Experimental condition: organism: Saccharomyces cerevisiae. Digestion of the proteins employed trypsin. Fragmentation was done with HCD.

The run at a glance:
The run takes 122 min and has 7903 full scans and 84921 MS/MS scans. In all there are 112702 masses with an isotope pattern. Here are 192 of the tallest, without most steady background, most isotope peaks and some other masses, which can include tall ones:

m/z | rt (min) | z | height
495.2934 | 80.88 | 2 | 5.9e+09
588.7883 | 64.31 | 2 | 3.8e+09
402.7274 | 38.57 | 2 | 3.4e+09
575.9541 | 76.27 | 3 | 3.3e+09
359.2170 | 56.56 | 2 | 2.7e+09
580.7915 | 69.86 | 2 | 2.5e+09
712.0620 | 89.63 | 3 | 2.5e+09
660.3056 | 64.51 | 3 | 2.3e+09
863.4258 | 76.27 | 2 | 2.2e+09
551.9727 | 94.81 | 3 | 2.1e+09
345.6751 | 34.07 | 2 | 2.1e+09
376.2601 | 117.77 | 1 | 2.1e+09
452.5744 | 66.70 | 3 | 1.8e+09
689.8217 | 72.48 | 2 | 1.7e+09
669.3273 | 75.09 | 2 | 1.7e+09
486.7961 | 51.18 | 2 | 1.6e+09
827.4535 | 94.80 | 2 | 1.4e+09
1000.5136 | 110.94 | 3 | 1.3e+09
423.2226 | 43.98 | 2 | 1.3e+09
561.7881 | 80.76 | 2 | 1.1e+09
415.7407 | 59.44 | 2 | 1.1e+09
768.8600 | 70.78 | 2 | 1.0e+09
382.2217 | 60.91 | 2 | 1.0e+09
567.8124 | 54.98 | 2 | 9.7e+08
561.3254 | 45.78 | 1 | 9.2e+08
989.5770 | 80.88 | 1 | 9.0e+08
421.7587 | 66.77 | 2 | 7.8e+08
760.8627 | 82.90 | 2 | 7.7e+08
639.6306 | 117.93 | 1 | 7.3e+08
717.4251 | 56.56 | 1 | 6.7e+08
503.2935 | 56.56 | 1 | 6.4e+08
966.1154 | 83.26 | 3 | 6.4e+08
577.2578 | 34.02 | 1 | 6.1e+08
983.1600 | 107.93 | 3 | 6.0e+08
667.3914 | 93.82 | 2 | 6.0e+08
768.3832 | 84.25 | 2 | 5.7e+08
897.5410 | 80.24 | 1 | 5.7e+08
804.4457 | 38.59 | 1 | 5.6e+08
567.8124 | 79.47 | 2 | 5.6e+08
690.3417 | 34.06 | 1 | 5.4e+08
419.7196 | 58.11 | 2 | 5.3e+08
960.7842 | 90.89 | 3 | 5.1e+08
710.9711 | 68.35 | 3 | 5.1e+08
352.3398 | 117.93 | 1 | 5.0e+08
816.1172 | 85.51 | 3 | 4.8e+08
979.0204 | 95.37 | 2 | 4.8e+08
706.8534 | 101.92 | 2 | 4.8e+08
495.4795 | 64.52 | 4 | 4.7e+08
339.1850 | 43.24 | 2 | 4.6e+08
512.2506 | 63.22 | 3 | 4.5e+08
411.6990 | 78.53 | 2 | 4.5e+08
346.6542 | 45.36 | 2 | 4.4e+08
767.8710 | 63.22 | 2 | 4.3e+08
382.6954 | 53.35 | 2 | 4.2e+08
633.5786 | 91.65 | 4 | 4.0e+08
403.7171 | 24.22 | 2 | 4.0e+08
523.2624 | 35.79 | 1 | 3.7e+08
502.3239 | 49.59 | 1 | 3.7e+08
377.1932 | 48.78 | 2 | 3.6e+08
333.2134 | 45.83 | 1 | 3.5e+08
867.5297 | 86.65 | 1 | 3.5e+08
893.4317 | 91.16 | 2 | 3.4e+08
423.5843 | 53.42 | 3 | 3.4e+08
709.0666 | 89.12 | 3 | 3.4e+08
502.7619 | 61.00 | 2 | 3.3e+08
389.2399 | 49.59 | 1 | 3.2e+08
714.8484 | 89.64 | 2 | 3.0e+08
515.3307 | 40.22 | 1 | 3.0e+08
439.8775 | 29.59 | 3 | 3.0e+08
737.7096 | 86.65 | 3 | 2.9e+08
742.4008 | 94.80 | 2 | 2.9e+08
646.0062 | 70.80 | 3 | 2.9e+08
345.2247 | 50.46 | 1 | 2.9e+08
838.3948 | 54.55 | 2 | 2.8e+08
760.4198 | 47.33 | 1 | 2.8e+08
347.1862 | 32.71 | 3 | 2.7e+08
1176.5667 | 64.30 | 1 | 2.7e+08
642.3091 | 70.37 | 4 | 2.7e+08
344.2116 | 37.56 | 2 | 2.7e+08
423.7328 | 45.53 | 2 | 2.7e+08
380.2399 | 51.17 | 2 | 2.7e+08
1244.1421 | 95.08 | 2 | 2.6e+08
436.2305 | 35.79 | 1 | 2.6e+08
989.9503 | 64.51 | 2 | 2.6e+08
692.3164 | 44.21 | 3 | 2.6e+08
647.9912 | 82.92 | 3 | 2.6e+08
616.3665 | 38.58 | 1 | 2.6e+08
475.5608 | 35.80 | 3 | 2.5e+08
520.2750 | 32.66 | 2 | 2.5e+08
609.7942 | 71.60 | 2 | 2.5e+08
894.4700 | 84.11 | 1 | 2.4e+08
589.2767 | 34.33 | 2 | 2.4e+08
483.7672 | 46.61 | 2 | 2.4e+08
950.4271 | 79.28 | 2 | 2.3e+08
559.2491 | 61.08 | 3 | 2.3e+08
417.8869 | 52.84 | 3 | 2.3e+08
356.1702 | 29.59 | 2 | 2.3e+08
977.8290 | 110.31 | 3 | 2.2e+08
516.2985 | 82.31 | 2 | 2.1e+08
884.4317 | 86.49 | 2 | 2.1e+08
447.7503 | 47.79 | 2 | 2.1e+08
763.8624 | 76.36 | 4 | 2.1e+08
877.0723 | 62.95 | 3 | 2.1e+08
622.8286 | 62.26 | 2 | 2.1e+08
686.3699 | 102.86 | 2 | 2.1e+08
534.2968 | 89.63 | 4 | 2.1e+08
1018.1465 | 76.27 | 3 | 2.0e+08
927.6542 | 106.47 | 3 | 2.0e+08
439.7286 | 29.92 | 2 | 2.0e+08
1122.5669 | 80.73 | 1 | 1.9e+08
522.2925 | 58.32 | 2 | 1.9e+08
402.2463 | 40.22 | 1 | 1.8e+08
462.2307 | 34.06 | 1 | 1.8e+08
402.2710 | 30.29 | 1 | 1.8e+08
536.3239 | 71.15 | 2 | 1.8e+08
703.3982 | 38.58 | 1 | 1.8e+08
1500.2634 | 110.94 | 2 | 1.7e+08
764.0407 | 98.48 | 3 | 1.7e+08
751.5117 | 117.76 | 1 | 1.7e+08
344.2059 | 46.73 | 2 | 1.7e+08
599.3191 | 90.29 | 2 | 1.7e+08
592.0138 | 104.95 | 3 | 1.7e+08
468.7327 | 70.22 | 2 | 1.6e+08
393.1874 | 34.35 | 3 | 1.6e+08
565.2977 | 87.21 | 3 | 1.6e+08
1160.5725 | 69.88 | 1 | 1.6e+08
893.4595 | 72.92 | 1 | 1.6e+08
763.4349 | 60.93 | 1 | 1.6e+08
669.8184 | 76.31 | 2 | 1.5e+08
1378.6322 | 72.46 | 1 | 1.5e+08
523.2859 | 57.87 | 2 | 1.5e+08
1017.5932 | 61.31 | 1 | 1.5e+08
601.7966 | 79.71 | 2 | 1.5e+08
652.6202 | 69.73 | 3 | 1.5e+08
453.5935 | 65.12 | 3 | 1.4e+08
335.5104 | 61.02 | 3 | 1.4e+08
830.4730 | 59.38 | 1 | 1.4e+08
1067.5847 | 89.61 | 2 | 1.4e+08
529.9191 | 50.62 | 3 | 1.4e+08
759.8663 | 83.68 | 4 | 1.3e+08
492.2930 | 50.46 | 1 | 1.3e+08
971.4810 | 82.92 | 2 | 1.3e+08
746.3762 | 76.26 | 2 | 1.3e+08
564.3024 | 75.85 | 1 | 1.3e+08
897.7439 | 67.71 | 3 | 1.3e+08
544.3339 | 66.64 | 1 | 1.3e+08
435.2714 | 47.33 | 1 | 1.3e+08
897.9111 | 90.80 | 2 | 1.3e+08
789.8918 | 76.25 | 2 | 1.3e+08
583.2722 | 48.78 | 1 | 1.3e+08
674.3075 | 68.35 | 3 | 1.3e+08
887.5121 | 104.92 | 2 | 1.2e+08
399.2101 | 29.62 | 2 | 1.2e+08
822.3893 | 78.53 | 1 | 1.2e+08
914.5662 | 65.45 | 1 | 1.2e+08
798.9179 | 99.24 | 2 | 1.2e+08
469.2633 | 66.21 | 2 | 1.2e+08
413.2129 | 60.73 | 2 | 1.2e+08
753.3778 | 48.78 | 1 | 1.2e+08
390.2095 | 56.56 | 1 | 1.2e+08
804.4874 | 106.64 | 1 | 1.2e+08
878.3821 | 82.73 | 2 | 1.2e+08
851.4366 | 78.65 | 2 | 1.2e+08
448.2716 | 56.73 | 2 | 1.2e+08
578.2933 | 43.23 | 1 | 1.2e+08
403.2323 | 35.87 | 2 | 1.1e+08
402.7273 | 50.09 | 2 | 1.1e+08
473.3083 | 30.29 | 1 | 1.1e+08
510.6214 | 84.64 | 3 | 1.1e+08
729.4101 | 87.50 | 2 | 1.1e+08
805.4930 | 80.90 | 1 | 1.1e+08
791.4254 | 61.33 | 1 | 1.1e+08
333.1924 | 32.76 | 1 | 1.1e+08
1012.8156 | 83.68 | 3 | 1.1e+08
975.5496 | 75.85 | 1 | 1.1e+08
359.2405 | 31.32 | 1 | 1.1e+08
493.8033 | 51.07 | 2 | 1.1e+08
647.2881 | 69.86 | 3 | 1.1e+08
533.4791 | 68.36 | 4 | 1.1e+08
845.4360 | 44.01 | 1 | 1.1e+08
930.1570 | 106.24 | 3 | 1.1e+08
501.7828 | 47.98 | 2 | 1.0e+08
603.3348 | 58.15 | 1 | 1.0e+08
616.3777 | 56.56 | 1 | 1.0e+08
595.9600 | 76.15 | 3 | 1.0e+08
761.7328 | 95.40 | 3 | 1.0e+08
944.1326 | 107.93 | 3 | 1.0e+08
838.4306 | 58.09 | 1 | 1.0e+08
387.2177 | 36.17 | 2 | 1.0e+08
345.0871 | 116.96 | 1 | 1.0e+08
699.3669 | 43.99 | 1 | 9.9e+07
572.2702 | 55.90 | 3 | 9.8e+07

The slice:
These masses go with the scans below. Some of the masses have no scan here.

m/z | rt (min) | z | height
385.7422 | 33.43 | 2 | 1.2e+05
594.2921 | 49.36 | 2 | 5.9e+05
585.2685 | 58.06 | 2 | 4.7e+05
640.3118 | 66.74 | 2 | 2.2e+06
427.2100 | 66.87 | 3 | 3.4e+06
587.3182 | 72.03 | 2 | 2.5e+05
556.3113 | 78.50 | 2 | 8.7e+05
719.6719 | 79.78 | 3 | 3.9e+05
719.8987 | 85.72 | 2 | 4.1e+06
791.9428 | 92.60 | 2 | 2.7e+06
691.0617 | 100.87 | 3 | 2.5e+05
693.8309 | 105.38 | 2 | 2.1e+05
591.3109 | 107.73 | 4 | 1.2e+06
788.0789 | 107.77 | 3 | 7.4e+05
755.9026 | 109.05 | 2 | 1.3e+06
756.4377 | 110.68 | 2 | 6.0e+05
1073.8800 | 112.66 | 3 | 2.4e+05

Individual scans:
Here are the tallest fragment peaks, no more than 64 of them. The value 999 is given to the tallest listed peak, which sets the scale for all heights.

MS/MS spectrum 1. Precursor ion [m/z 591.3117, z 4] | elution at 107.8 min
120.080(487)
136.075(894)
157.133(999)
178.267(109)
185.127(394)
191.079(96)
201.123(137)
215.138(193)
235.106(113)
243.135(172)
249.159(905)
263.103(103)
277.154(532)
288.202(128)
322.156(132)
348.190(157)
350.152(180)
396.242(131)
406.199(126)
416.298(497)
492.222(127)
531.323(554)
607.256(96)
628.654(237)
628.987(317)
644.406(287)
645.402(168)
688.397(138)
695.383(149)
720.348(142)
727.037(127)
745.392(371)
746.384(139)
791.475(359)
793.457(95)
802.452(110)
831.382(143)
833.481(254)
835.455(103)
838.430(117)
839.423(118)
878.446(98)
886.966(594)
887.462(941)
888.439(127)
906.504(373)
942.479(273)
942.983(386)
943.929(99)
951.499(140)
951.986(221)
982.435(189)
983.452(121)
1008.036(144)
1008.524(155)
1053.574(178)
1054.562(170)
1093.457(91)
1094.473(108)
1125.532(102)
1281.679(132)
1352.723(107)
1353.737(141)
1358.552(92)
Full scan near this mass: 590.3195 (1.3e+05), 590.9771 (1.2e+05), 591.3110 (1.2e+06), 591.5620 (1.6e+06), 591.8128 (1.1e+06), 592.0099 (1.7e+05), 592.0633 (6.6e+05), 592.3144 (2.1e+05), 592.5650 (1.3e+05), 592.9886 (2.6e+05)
Candidate: ALYLEPWHADIFDFIDIRK
Conf.: firm, 99%
Peak annotations:
  120.080 imm F
  136.075 imm Y
  157.133 a2
  185.127 b2
  215.138 internal-LE-CO
  235.106 internal-FD-CO
  243.135 internal-LE
  249.159 internal-LY-CO
  263.103 internal-FD
  277.154 internal-LY
  348.190 b3
  396.242 y6^2+
  406.199 internal-YLE
  416.298 y3
  531.323 y4
  644.406 y5
  720.348 internal-PWHADI
  745.392 y12^2+
  791.475 y6
  838.430 y13^2+
  878.446 y14-NH3^2+
  886.966 y14^2+
  887.462 y14^2+ M+1
  906.504 y7
  942.479 y15-H2O^2+
  942.983 y15-H2O^2+ M+1
  1008.036 y16^2+
  1053.574 y8
  1281.679 y10
  1352.723 y11
  1353.737 y11 M+1

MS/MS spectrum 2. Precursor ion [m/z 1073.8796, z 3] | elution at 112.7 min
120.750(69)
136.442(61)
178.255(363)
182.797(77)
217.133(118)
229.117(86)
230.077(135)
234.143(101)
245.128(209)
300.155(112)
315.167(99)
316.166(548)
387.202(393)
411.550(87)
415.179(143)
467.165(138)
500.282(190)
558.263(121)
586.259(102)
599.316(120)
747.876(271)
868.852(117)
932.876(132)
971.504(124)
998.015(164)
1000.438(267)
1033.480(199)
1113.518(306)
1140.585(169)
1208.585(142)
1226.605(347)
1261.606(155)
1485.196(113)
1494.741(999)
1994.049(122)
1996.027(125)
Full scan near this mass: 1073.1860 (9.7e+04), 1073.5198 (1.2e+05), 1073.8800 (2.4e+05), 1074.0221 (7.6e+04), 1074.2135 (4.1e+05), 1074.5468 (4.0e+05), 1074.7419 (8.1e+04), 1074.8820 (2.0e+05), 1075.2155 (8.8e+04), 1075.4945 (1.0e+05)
Candidate: N(+0.98)GGLGWDLDAIIPFAAIPEQGIELEHIDSK
Conf.: good, 85%
Could also be: other - speculative, 15%
Peak annotations:
  217.133 internal-PF-CO
  229.117 internal-DL
  230.077 b3
  234.143 y2
  245.128 internal-PF
  300.155 internal-LDA
  316.166 internal-PFA
  387.202 internal-PFAA
  415.179 internal-DLDA
  500.282 internal-PFAAI
  558.263 a6
  586.259 b6
  599.316 y5
  747.876 y13^2+
  1000.438 b10
  1113.518 b11
  1140.585 y10
  1208.585 b12-H2O
  1226.605 b12
  1494.741 y13
  1994.049 y18

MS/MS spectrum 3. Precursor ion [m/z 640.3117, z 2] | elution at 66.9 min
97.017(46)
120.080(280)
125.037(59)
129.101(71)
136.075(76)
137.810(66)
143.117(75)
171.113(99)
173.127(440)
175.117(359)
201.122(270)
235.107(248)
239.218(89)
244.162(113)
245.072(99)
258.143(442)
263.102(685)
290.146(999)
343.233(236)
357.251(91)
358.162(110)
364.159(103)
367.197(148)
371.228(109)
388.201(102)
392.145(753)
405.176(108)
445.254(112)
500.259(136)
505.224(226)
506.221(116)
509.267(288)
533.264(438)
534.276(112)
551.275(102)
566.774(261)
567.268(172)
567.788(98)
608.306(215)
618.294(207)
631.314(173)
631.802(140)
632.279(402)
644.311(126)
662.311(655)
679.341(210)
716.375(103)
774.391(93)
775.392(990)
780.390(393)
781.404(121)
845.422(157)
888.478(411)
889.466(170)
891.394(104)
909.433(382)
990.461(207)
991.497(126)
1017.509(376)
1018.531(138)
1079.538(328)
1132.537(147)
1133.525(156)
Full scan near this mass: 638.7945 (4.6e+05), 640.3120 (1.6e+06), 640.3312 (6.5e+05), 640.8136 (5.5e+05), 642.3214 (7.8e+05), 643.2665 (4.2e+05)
Candidate: LFEDLKEDDR
Conf.: good, 95%
Peak annotations:
  120.080 imm F
  175.117 y1
  290.146 y2
  358.162 internal-EDL
  371.228 internal-LKE
  388.201 y6^2+
  392.145 internal-FED
  405.176 y3
  505.224 b4
  631.314 precursor-H2O^2+
  631.802 precursor-NH3^2+
  644.311 y5-H2O
  662.311 y5
  775.392 y6
  990.461 b8

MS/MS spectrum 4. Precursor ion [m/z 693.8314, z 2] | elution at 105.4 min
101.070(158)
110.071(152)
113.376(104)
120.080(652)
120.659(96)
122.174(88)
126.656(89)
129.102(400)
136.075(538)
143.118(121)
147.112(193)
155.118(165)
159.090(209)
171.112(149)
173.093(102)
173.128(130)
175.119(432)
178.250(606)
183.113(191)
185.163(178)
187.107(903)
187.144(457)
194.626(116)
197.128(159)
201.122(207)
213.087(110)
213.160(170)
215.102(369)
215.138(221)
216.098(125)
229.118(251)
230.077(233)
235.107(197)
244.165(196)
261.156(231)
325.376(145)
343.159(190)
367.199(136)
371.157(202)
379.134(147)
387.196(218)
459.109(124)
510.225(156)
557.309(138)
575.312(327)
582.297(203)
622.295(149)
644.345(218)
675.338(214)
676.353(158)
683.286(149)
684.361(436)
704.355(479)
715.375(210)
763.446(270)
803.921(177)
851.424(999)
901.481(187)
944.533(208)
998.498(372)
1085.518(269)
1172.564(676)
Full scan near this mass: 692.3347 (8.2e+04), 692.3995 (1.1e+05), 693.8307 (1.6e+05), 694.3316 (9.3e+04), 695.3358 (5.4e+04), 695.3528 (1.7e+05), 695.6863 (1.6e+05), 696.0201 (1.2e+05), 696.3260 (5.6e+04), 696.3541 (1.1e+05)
Candidate: DVSSFFESAIER
Conf.: firm, 99%
Peak annotations:
  120.080 imm F
  175.119 y1
  187.107 a2
  215.102 b2
  371.157 b4-H2O
  557.309 y5-H2O
  575.312 y5
  704.355 y6
  851.424 y7
  998.498 y8
  1085.518 y9
  1172.564 y10

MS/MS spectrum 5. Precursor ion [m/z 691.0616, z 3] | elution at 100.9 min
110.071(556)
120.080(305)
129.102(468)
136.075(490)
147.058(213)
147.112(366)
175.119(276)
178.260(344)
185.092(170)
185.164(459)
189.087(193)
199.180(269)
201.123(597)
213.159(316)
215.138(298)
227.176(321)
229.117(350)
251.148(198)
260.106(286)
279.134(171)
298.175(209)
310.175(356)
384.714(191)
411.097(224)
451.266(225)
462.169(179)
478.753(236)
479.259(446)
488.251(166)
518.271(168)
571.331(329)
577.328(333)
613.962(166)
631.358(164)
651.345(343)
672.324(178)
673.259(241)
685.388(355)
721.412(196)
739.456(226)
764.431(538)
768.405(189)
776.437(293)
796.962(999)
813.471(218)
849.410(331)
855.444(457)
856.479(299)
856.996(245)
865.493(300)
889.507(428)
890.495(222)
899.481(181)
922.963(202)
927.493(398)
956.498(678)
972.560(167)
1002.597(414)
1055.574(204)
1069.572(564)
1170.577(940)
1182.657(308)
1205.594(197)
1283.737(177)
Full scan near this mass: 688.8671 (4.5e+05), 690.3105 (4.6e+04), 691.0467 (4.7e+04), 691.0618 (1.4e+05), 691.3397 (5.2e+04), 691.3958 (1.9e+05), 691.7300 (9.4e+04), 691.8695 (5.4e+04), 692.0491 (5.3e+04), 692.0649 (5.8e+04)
Candidate: DLIHPSILLLTSHLAHYK
Conf.: firm, 99%
Peak annotations:
  110.071 imm H
  129.102 y1-H2O
  136.075 imm Y
  147.112 y1
  185.092 internal-PS
  189.087 internal-TS
  199.180 internal-LI-CO
  201.123 a2
  215.138 internal-LT
  227.176 internal-LI
  229.117 b2
  251.148 internal-IH
  298.175 internal-PSI
  310.175 y2
  384.714 y6^2+
  451.266 a4
  478.753 y8^2+
  479.259 b4
  518.271 y4
  577.328 y15^3+
  631.358 y5
  685.388 precursor-NH3^3+
  768.405 y6
  776.437 b7
  796.962 y14^2+
  855.444 y7
  856.479 y15-H2O^2+
  865.493 y15^2+
  889.507 b8
  956.498 y8
  1002.597 b9
  1069.572 y9
  1182.657 y10
Apparently also in the isolation window: VLDQYIFELSR [z=2] - y1 175.119, b2 213.159, y5 651.345, y6 764.431, y7 927.493, y9 1170.577

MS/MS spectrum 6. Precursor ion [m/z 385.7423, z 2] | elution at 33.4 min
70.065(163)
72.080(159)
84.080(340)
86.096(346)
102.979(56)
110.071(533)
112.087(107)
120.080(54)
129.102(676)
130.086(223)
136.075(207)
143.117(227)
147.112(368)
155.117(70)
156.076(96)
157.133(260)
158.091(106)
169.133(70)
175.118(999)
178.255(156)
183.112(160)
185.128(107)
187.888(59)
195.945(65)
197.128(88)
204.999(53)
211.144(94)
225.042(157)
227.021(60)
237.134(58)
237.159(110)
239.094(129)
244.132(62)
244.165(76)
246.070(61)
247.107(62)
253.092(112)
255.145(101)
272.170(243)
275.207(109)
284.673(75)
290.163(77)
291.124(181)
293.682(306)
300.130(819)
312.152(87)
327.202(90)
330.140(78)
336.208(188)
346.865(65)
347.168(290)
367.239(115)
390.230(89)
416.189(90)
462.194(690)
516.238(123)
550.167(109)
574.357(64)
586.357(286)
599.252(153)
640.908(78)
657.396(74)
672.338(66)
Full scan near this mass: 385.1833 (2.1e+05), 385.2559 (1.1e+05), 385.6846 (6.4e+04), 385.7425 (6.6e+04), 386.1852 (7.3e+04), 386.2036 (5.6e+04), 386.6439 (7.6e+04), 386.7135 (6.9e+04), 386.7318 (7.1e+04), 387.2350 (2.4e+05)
Candidate: LAPVDKK
Conf.: tentative, 60%
Could also be: other - tentative, 40%
Peak annotations:
  70.065 imm P
  72.080 imm V
  84.080 imm K-NH3
  86.096 imm L/I
  129.102 y1-H2O
  130.086 y1-NH3
  147.112 y1
  157.133 a2
  185.128 b2
  275.207 y2
  284.673 y5-H2O^2+
  293.682 y5^2+
  390.230 y3
  586.357 y5
  657.396 y6

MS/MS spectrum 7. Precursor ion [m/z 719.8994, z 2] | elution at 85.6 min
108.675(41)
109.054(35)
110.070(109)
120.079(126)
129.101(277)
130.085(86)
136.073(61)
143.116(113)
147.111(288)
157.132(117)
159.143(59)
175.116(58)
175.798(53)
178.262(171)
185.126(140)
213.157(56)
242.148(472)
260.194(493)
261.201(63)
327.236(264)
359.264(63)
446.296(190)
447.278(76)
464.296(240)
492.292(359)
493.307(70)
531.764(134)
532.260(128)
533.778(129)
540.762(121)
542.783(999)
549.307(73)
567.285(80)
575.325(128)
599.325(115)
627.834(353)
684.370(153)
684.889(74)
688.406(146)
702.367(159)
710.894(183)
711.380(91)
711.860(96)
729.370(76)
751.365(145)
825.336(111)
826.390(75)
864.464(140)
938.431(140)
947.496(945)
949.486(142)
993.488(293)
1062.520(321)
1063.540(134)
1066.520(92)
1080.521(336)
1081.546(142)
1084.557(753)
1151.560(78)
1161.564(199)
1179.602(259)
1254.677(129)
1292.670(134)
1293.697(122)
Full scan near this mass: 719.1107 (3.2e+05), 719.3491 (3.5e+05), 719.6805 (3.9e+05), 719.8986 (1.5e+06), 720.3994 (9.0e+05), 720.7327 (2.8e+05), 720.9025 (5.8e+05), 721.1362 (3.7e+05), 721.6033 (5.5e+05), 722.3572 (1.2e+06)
Candidate: ALGIHGSDIESVLK
Conf.: firm, 99%
Peak annotations:
  110.070 imm H
  129.101 y1-H2O
  130.085 y1-NH3
  147.111 y1
  157.132 a2
  185.126 b2
  213.157 internal-VL
  242.148 b3
  260.194 y2
  359.264 y3
  446.296 y4
  464.296 a5
  492.292 b5
  531.764 b11-H2O^2+
  533.778 y10-H2O^2+
  540.762 b11^2+
  542.783 y10^2+
  549.307 b6
  575.325 y5
  599.325 y11^2+
  627.834 y12^2+
  684.370 y13^2+
  688.406 y6
  710.894 precursor-H2O^2+
  711.380 precursor-NH3^2+
  751.365 b8
  864.464 b9
  947.496 y9
  993.488 b10
  1062.520 b11-H2O
  1080.521 b11
  1084.557 y10
  1161.564 b12-H2O
  1179.602 b12
  1254.677 y12
  1292.670 b13

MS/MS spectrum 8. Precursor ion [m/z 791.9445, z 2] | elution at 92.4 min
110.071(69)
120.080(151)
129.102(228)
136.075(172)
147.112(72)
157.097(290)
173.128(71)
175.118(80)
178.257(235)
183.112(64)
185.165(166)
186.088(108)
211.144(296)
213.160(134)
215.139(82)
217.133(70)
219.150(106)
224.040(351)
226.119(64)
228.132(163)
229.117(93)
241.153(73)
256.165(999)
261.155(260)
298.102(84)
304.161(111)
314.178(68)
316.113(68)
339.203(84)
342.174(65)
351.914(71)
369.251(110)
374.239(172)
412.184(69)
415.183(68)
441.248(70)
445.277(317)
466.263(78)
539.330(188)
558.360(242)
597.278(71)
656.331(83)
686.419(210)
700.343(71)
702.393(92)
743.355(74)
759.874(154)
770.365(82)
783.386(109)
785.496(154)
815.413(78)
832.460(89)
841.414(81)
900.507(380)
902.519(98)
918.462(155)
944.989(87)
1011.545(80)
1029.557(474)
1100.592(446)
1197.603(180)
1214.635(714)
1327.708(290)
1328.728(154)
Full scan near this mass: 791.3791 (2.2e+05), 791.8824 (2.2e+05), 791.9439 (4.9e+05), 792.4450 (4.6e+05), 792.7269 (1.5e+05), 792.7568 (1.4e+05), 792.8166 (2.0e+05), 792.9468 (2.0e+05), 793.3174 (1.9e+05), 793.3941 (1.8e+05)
Candidate: GVVINAEDVQLALNK
Conf.: firm, 99%
Peak annotations:
  129.102 a2
  147.112 y1
  157.097 b2
  185.165 internal-VI-CO
  186.088 internal-NA
  213.160 internal-VI
  228.132 internal-IN
  256.165 b3
  261.155 y2
  298.102 internal-AED-H2O
  316.113 internal-AED
  369.251 b4
  374.239 y3
  415.183 internal-AEDV
  445.277 y4
  466.263 b5-NH3
  558.360 y5
  686.419 y6
  900.507 y8
  1011.545 y9-H2O
  1029.557 y9
  1100.592 y10
  1197.603 y11-NH3
  1214.635 y11
  1327.708 y12

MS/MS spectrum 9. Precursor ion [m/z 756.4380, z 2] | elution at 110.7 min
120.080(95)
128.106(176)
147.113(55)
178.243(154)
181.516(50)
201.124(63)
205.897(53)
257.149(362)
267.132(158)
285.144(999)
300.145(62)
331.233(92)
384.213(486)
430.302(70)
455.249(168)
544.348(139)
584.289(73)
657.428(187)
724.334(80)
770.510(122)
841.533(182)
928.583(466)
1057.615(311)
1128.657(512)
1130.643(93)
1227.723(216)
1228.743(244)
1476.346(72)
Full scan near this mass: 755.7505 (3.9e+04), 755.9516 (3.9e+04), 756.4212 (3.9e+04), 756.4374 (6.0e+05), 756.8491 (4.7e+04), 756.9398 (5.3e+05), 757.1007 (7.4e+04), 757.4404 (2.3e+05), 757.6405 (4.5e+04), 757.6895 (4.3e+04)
Candidate: (+42.01)-LEVAESAIINVLAK
Conf.: good, 85%
Could also be: other - speculative, 15%
Peak annotations:
  128.106 a1
  147.113 y1
  201.124 y2-NH3
  257.149 a2
  267.132 b2-H2O
  285.144 b2
  331.233 y3
  384.213 b3
  430.302 y4
  455.249 b4
  544.348 y5
  584.289 b5
  657.428 y6
  770.510 y7
  928.583 y9
  1057.615 y10
  1128.657 y11
  1227.723 y12

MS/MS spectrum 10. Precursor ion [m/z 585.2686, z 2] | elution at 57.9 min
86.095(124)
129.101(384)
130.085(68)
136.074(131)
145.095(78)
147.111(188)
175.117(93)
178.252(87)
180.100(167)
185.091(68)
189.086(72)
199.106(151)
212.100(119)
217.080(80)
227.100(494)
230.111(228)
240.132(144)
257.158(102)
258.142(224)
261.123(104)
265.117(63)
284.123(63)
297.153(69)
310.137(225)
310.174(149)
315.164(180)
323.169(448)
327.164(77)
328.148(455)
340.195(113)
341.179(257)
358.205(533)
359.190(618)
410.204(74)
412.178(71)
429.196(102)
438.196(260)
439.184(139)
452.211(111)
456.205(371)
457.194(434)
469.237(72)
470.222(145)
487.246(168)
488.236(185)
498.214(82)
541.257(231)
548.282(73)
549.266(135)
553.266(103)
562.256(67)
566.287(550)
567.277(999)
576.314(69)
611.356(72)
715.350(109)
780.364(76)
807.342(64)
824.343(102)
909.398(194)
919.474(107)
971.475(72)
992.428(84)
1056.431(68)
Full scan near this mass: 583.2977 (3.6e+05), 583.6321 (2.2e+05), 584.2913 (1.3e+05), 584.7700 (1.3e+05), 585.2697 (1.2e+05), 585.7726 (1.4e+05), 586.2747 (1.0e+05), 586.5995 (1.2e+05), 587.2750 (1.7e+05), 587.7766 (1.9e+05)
Candidate: IM(+15.99)EFAHDYK
Conf.: good, 90%
Peak annotations:
  86.095 imm L/I
  129.101 y1-H2O
  130.085 y1-NH3
  136.074 imm Y
  147.111 y1
  261.123 b2
  310.174 y2
  553.266 precursor-CH4SO^2+
  562.256 y4
  780.364 y6
  909.398 y7
  1056.431 y8

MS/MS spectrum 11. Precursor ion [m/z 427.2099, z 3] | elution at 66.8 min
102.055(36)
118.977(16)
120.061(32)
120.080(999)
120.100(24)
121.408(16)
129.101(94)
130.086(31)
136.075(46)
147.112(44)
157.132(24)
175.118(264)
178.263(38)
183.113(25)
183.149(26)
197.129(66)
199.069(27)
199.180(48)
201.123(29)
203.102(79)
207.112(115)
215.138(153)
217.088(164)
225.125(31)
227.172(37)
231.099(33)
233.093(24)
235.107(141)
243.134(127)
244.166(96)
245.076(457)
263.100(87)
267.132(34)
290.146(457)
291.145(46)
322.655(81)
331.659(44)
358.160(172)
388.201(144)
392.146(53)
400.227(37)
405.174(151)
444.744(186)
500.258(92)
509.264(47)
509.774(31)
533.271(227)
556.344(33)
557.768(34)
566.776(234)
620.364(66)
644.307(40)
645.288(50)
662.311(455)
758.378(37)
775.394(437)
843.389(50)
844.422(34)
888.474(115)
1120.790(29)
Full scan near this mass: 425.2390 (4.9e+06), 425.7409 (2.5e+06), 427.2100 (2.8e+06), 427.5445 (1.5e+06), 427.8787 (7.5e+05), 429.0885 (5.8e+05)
Same neutral mass as scan 3, at another charge and at about the same time. Shared peaks include that scan's y1, y2, y3, y5, y6 and y6^2+.
Candidate: LFEDLKEDDR
Conf.: fair, 80%
Could also be: LFEDLEKDDR - speculative, 10%
Peak annotations (best match):
  102.055 imm E
  120.080 imm F
  175.118 y1
  245.076 internal-ED
  290.146 y2
  322.655 y5-H2O^2+
  331.659 y5^2+
  358.160 internal-EDL
  388.201 y6^2+
  392.146 internal-FED
  405.174 y3
  645.288 y5-NH3
  662.311 y5
  775.394 y6

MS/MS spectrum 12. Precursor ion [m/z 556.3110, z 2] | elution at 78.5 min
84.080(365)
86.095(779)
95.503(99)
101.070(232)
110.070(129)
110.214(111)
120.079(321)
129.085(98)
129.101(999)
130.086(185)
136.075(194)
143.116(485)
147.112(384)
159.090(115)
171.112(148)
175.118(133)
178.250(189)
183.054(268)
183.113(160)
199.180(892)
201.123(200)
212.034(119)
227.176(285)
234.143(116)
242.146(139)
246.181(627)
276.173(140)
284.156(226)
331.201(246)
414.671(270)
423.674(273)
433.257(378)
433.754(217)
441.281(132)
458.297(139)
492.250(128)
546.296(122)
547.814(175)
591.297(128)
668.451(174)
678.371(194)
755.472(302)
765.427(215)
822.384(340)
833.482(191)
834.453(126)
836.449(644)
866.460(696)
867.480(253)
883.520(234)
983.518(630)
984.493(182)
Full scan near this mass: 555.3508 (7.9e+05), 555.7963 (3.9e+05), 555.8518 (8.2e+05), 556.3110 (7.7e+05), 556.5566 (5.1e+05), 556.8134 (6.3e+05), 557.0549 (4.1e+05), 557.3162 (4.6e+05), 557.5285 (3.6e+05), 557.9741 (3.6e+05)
Candidate: KFASFGIDVK
Conf.: firm, 99%
Peak annotations:
  84.080 imm K-NH3
  86.095 imm L/I
  120.079 imm F
  129.101 y1-H2O
  130.086 y1-NH3
  147.112 y1
  246.181 y2
  276.173 b2
  678.371 y6
  765.427 y7
  836.449 y8
  983.518 y9

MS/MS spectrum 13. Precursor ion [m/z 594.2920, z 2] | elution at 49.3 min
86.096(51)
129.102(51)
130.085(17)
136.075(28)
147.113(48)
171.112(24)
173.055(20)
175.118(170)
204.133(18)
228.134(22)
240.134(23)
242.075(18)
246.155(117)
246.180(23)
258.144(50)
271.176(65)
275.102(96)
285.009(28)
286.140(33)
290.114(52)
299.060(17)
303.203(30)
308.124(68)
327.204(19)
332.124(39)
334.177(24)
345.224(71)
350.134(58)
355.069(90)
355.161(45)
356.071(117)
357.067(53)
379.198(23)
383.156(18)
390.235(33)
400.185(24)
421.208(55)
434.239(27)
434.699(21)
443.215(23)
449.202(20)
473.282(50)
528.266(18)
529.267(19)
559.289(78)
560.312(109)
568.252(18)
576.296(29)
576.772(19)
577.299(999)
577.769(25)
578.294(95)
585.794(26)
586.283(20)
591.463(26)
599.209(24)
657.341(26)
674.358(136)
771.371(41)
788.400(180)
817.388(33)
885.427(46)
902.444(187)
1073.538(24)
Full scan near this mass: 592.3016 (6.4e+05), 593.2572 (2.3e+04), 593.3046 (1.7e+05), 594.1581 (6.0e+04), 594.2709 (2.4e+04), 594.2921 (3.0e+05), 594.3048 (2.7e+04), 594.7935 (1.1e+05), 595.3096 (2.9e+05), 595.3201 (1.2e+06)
Candidate: N(+0.98)GLNNNSQVAR
Conf.: good, 95%
Peak annotations:
  86.096 imm L/I
  173.055 b2
  175.118 y1
  246.155 y2
  258.144 a3
  286.140 b3
  345.224 y3
  383.156 b4-NH3
  400.185 b4
  443.215 y8-NH3^2+
  473.282 y4
  528.266 y10-NH3^2+
  560.312 y5
  674.358 y6
  771.371 y7-NH3
  788.400 y7
  902.444 y8

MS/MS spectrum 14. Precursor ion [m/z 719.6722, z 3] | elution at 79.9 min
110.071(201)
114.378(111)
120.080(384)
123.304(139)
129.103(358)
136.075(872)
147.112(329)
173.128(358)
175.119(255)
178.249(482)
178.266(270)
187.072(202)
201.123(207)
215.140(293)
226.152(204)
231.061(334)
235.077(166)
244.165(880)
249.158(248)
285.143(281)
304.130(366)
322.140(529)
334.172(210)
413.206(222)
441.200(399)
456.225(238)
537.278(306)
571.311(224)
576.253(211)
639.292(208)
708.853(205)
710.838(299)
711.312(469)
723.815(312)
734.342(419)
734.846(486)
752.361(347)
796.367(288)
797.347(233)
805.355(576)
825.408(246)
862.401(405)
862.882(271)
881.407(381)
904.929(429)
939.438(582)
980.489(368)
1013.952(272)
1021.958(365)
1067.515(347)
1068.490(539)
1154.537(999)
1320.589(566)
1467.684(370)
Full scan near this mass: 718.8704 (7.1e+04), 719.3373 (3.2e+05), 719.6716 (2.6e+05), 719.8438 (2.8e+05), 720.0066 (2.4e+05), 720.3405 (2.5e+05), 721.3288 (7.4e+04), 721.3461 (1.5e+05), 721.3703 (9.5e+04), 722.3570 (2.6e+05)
Candidate: ISM(+15.99)NNIFSSDETENKWPK with an M+1 precursor
Conf.: good, 90%
Peak annotations:
  120.080 imm F
  129.103 y1-H2O
  147.112 y1
  173.128 a2
  201.123 b2
  244.165 y2
  304.130 internal-FSS-H2O
  322.140 internal-FSS
  576.253 b5
  734.342 y12^2+
  734.846 y12^2+ M+1
  904.929 y15^2+
  1021.958 y17^2+
  1320.589 y11
  1467.684 y12

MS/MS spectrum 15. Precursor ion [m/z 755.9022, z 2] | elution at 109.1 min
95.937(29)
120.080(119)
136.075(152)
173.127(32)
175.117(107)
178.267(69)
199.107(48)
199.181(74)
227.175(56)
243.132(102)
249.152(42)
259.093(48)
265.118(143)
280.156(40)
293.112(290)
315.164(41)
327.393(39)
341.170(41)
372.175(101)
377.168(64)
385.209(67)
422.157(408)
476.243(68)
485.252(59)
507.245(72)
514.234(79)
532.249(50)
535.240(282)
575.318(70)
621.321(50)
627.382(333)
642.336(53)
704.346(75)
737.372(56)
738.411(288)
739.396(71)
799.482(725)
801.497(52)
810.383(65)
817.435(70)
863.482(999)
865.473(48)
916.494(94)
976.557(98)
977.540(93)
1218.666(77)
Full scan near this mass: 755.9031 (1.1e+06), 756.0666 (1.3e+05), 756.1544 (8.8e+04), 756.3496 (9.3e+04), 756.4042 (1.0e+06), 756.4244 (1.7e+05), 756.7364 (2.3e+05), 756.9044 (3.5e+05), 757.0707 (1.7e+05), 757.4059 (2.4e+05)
Candidate: YEELIPFLLM(+15.99)AR
Conf.: good, 90%
Peak annotations:
  120.080 imm F
  136.075 imm Y
  175.117 y1
  199.181 internal-LI-CO
  227.175 internal-LI
  243.132 internal-EL
  259.093 internal-EE
  265.118 a2
  293.112 b2
  372.175 internal-EEL
  422.157 b3
  507.245 a4
  535.240 b4
  799.482 y7-CH4SO
  863.482 y7
  976.557 y8

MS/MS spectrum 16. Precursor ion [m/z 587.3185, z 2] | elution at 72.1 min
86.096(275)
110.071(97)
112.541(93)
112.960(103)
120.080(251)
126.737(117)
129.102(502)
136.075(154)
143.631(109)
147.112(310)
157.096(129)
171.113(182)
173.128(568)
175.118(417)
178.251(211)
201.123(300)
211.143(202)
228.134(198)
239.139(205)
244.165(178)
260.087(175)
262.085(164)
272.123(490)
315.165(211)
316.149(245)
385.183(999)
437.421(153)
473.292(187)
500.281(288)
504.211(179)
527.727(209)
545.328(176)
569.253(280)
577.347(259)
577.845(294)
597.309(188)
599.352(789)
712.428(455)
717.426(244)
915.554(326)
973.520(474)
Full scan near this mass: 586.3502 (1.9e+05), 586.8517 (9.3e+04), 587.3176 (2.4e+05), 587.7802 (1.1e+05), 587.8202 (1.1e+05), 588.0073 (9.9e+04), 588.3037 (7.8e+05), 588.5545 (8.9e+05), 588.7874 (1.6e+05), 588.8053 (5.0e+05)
Candidate: TVNM(+15.99)IVEVPR
Conf.: firm, 99%
Peak annotations:
  86.096 imm L/I
  173.128 a2
  175.118 y1
  201.123 b2
  315.165 b3
  500.281 y4
  599.352 y5
  712.428 y6
  973.520 y8

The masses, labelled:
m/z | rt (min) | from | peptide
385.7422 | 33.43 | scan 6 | LAPVDKK (uncertain)
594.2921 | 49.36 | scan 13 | N(+0.98)GLNNNSQVAR
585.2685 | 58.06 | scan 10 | IM(+15.99)EFAHDYK
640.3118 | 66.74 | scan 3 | LFEDLKEDDR
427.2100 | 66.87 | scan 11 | LFEDLKEDDR (uncertain)
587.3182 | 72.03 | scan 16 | TVNM(+15.99)IVEVPR
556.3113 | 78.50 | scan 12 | KFASFGIDVK
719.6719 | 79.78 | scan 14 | ISM(+15.99)NNIFSSDETENKWPK with an M+1 precursor
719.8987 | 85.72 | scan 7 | ALGIHGSDIESVLK
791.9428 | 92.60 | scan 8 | GVVINAEDVQLALNK
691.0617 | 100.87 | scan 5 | DLIHPSILLLTSHLAHYK
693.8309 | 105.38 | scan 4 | DVSSFFESAIER
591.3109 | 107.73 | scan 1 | ALYLEPWHADIFDFIDIRK
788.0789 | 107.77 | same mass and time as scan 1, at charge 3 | ALYLEPWHADIFDFIDIRK
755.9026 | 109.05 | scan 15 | YEELIPFLLM(+15.99)AR
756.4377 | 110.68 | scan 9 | (+42.01)-LEVAESAIINVLAK
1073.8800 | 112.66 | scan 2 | N(+0.98)GGLGWDLDAIIPFAAIPEQGIELEHIDSK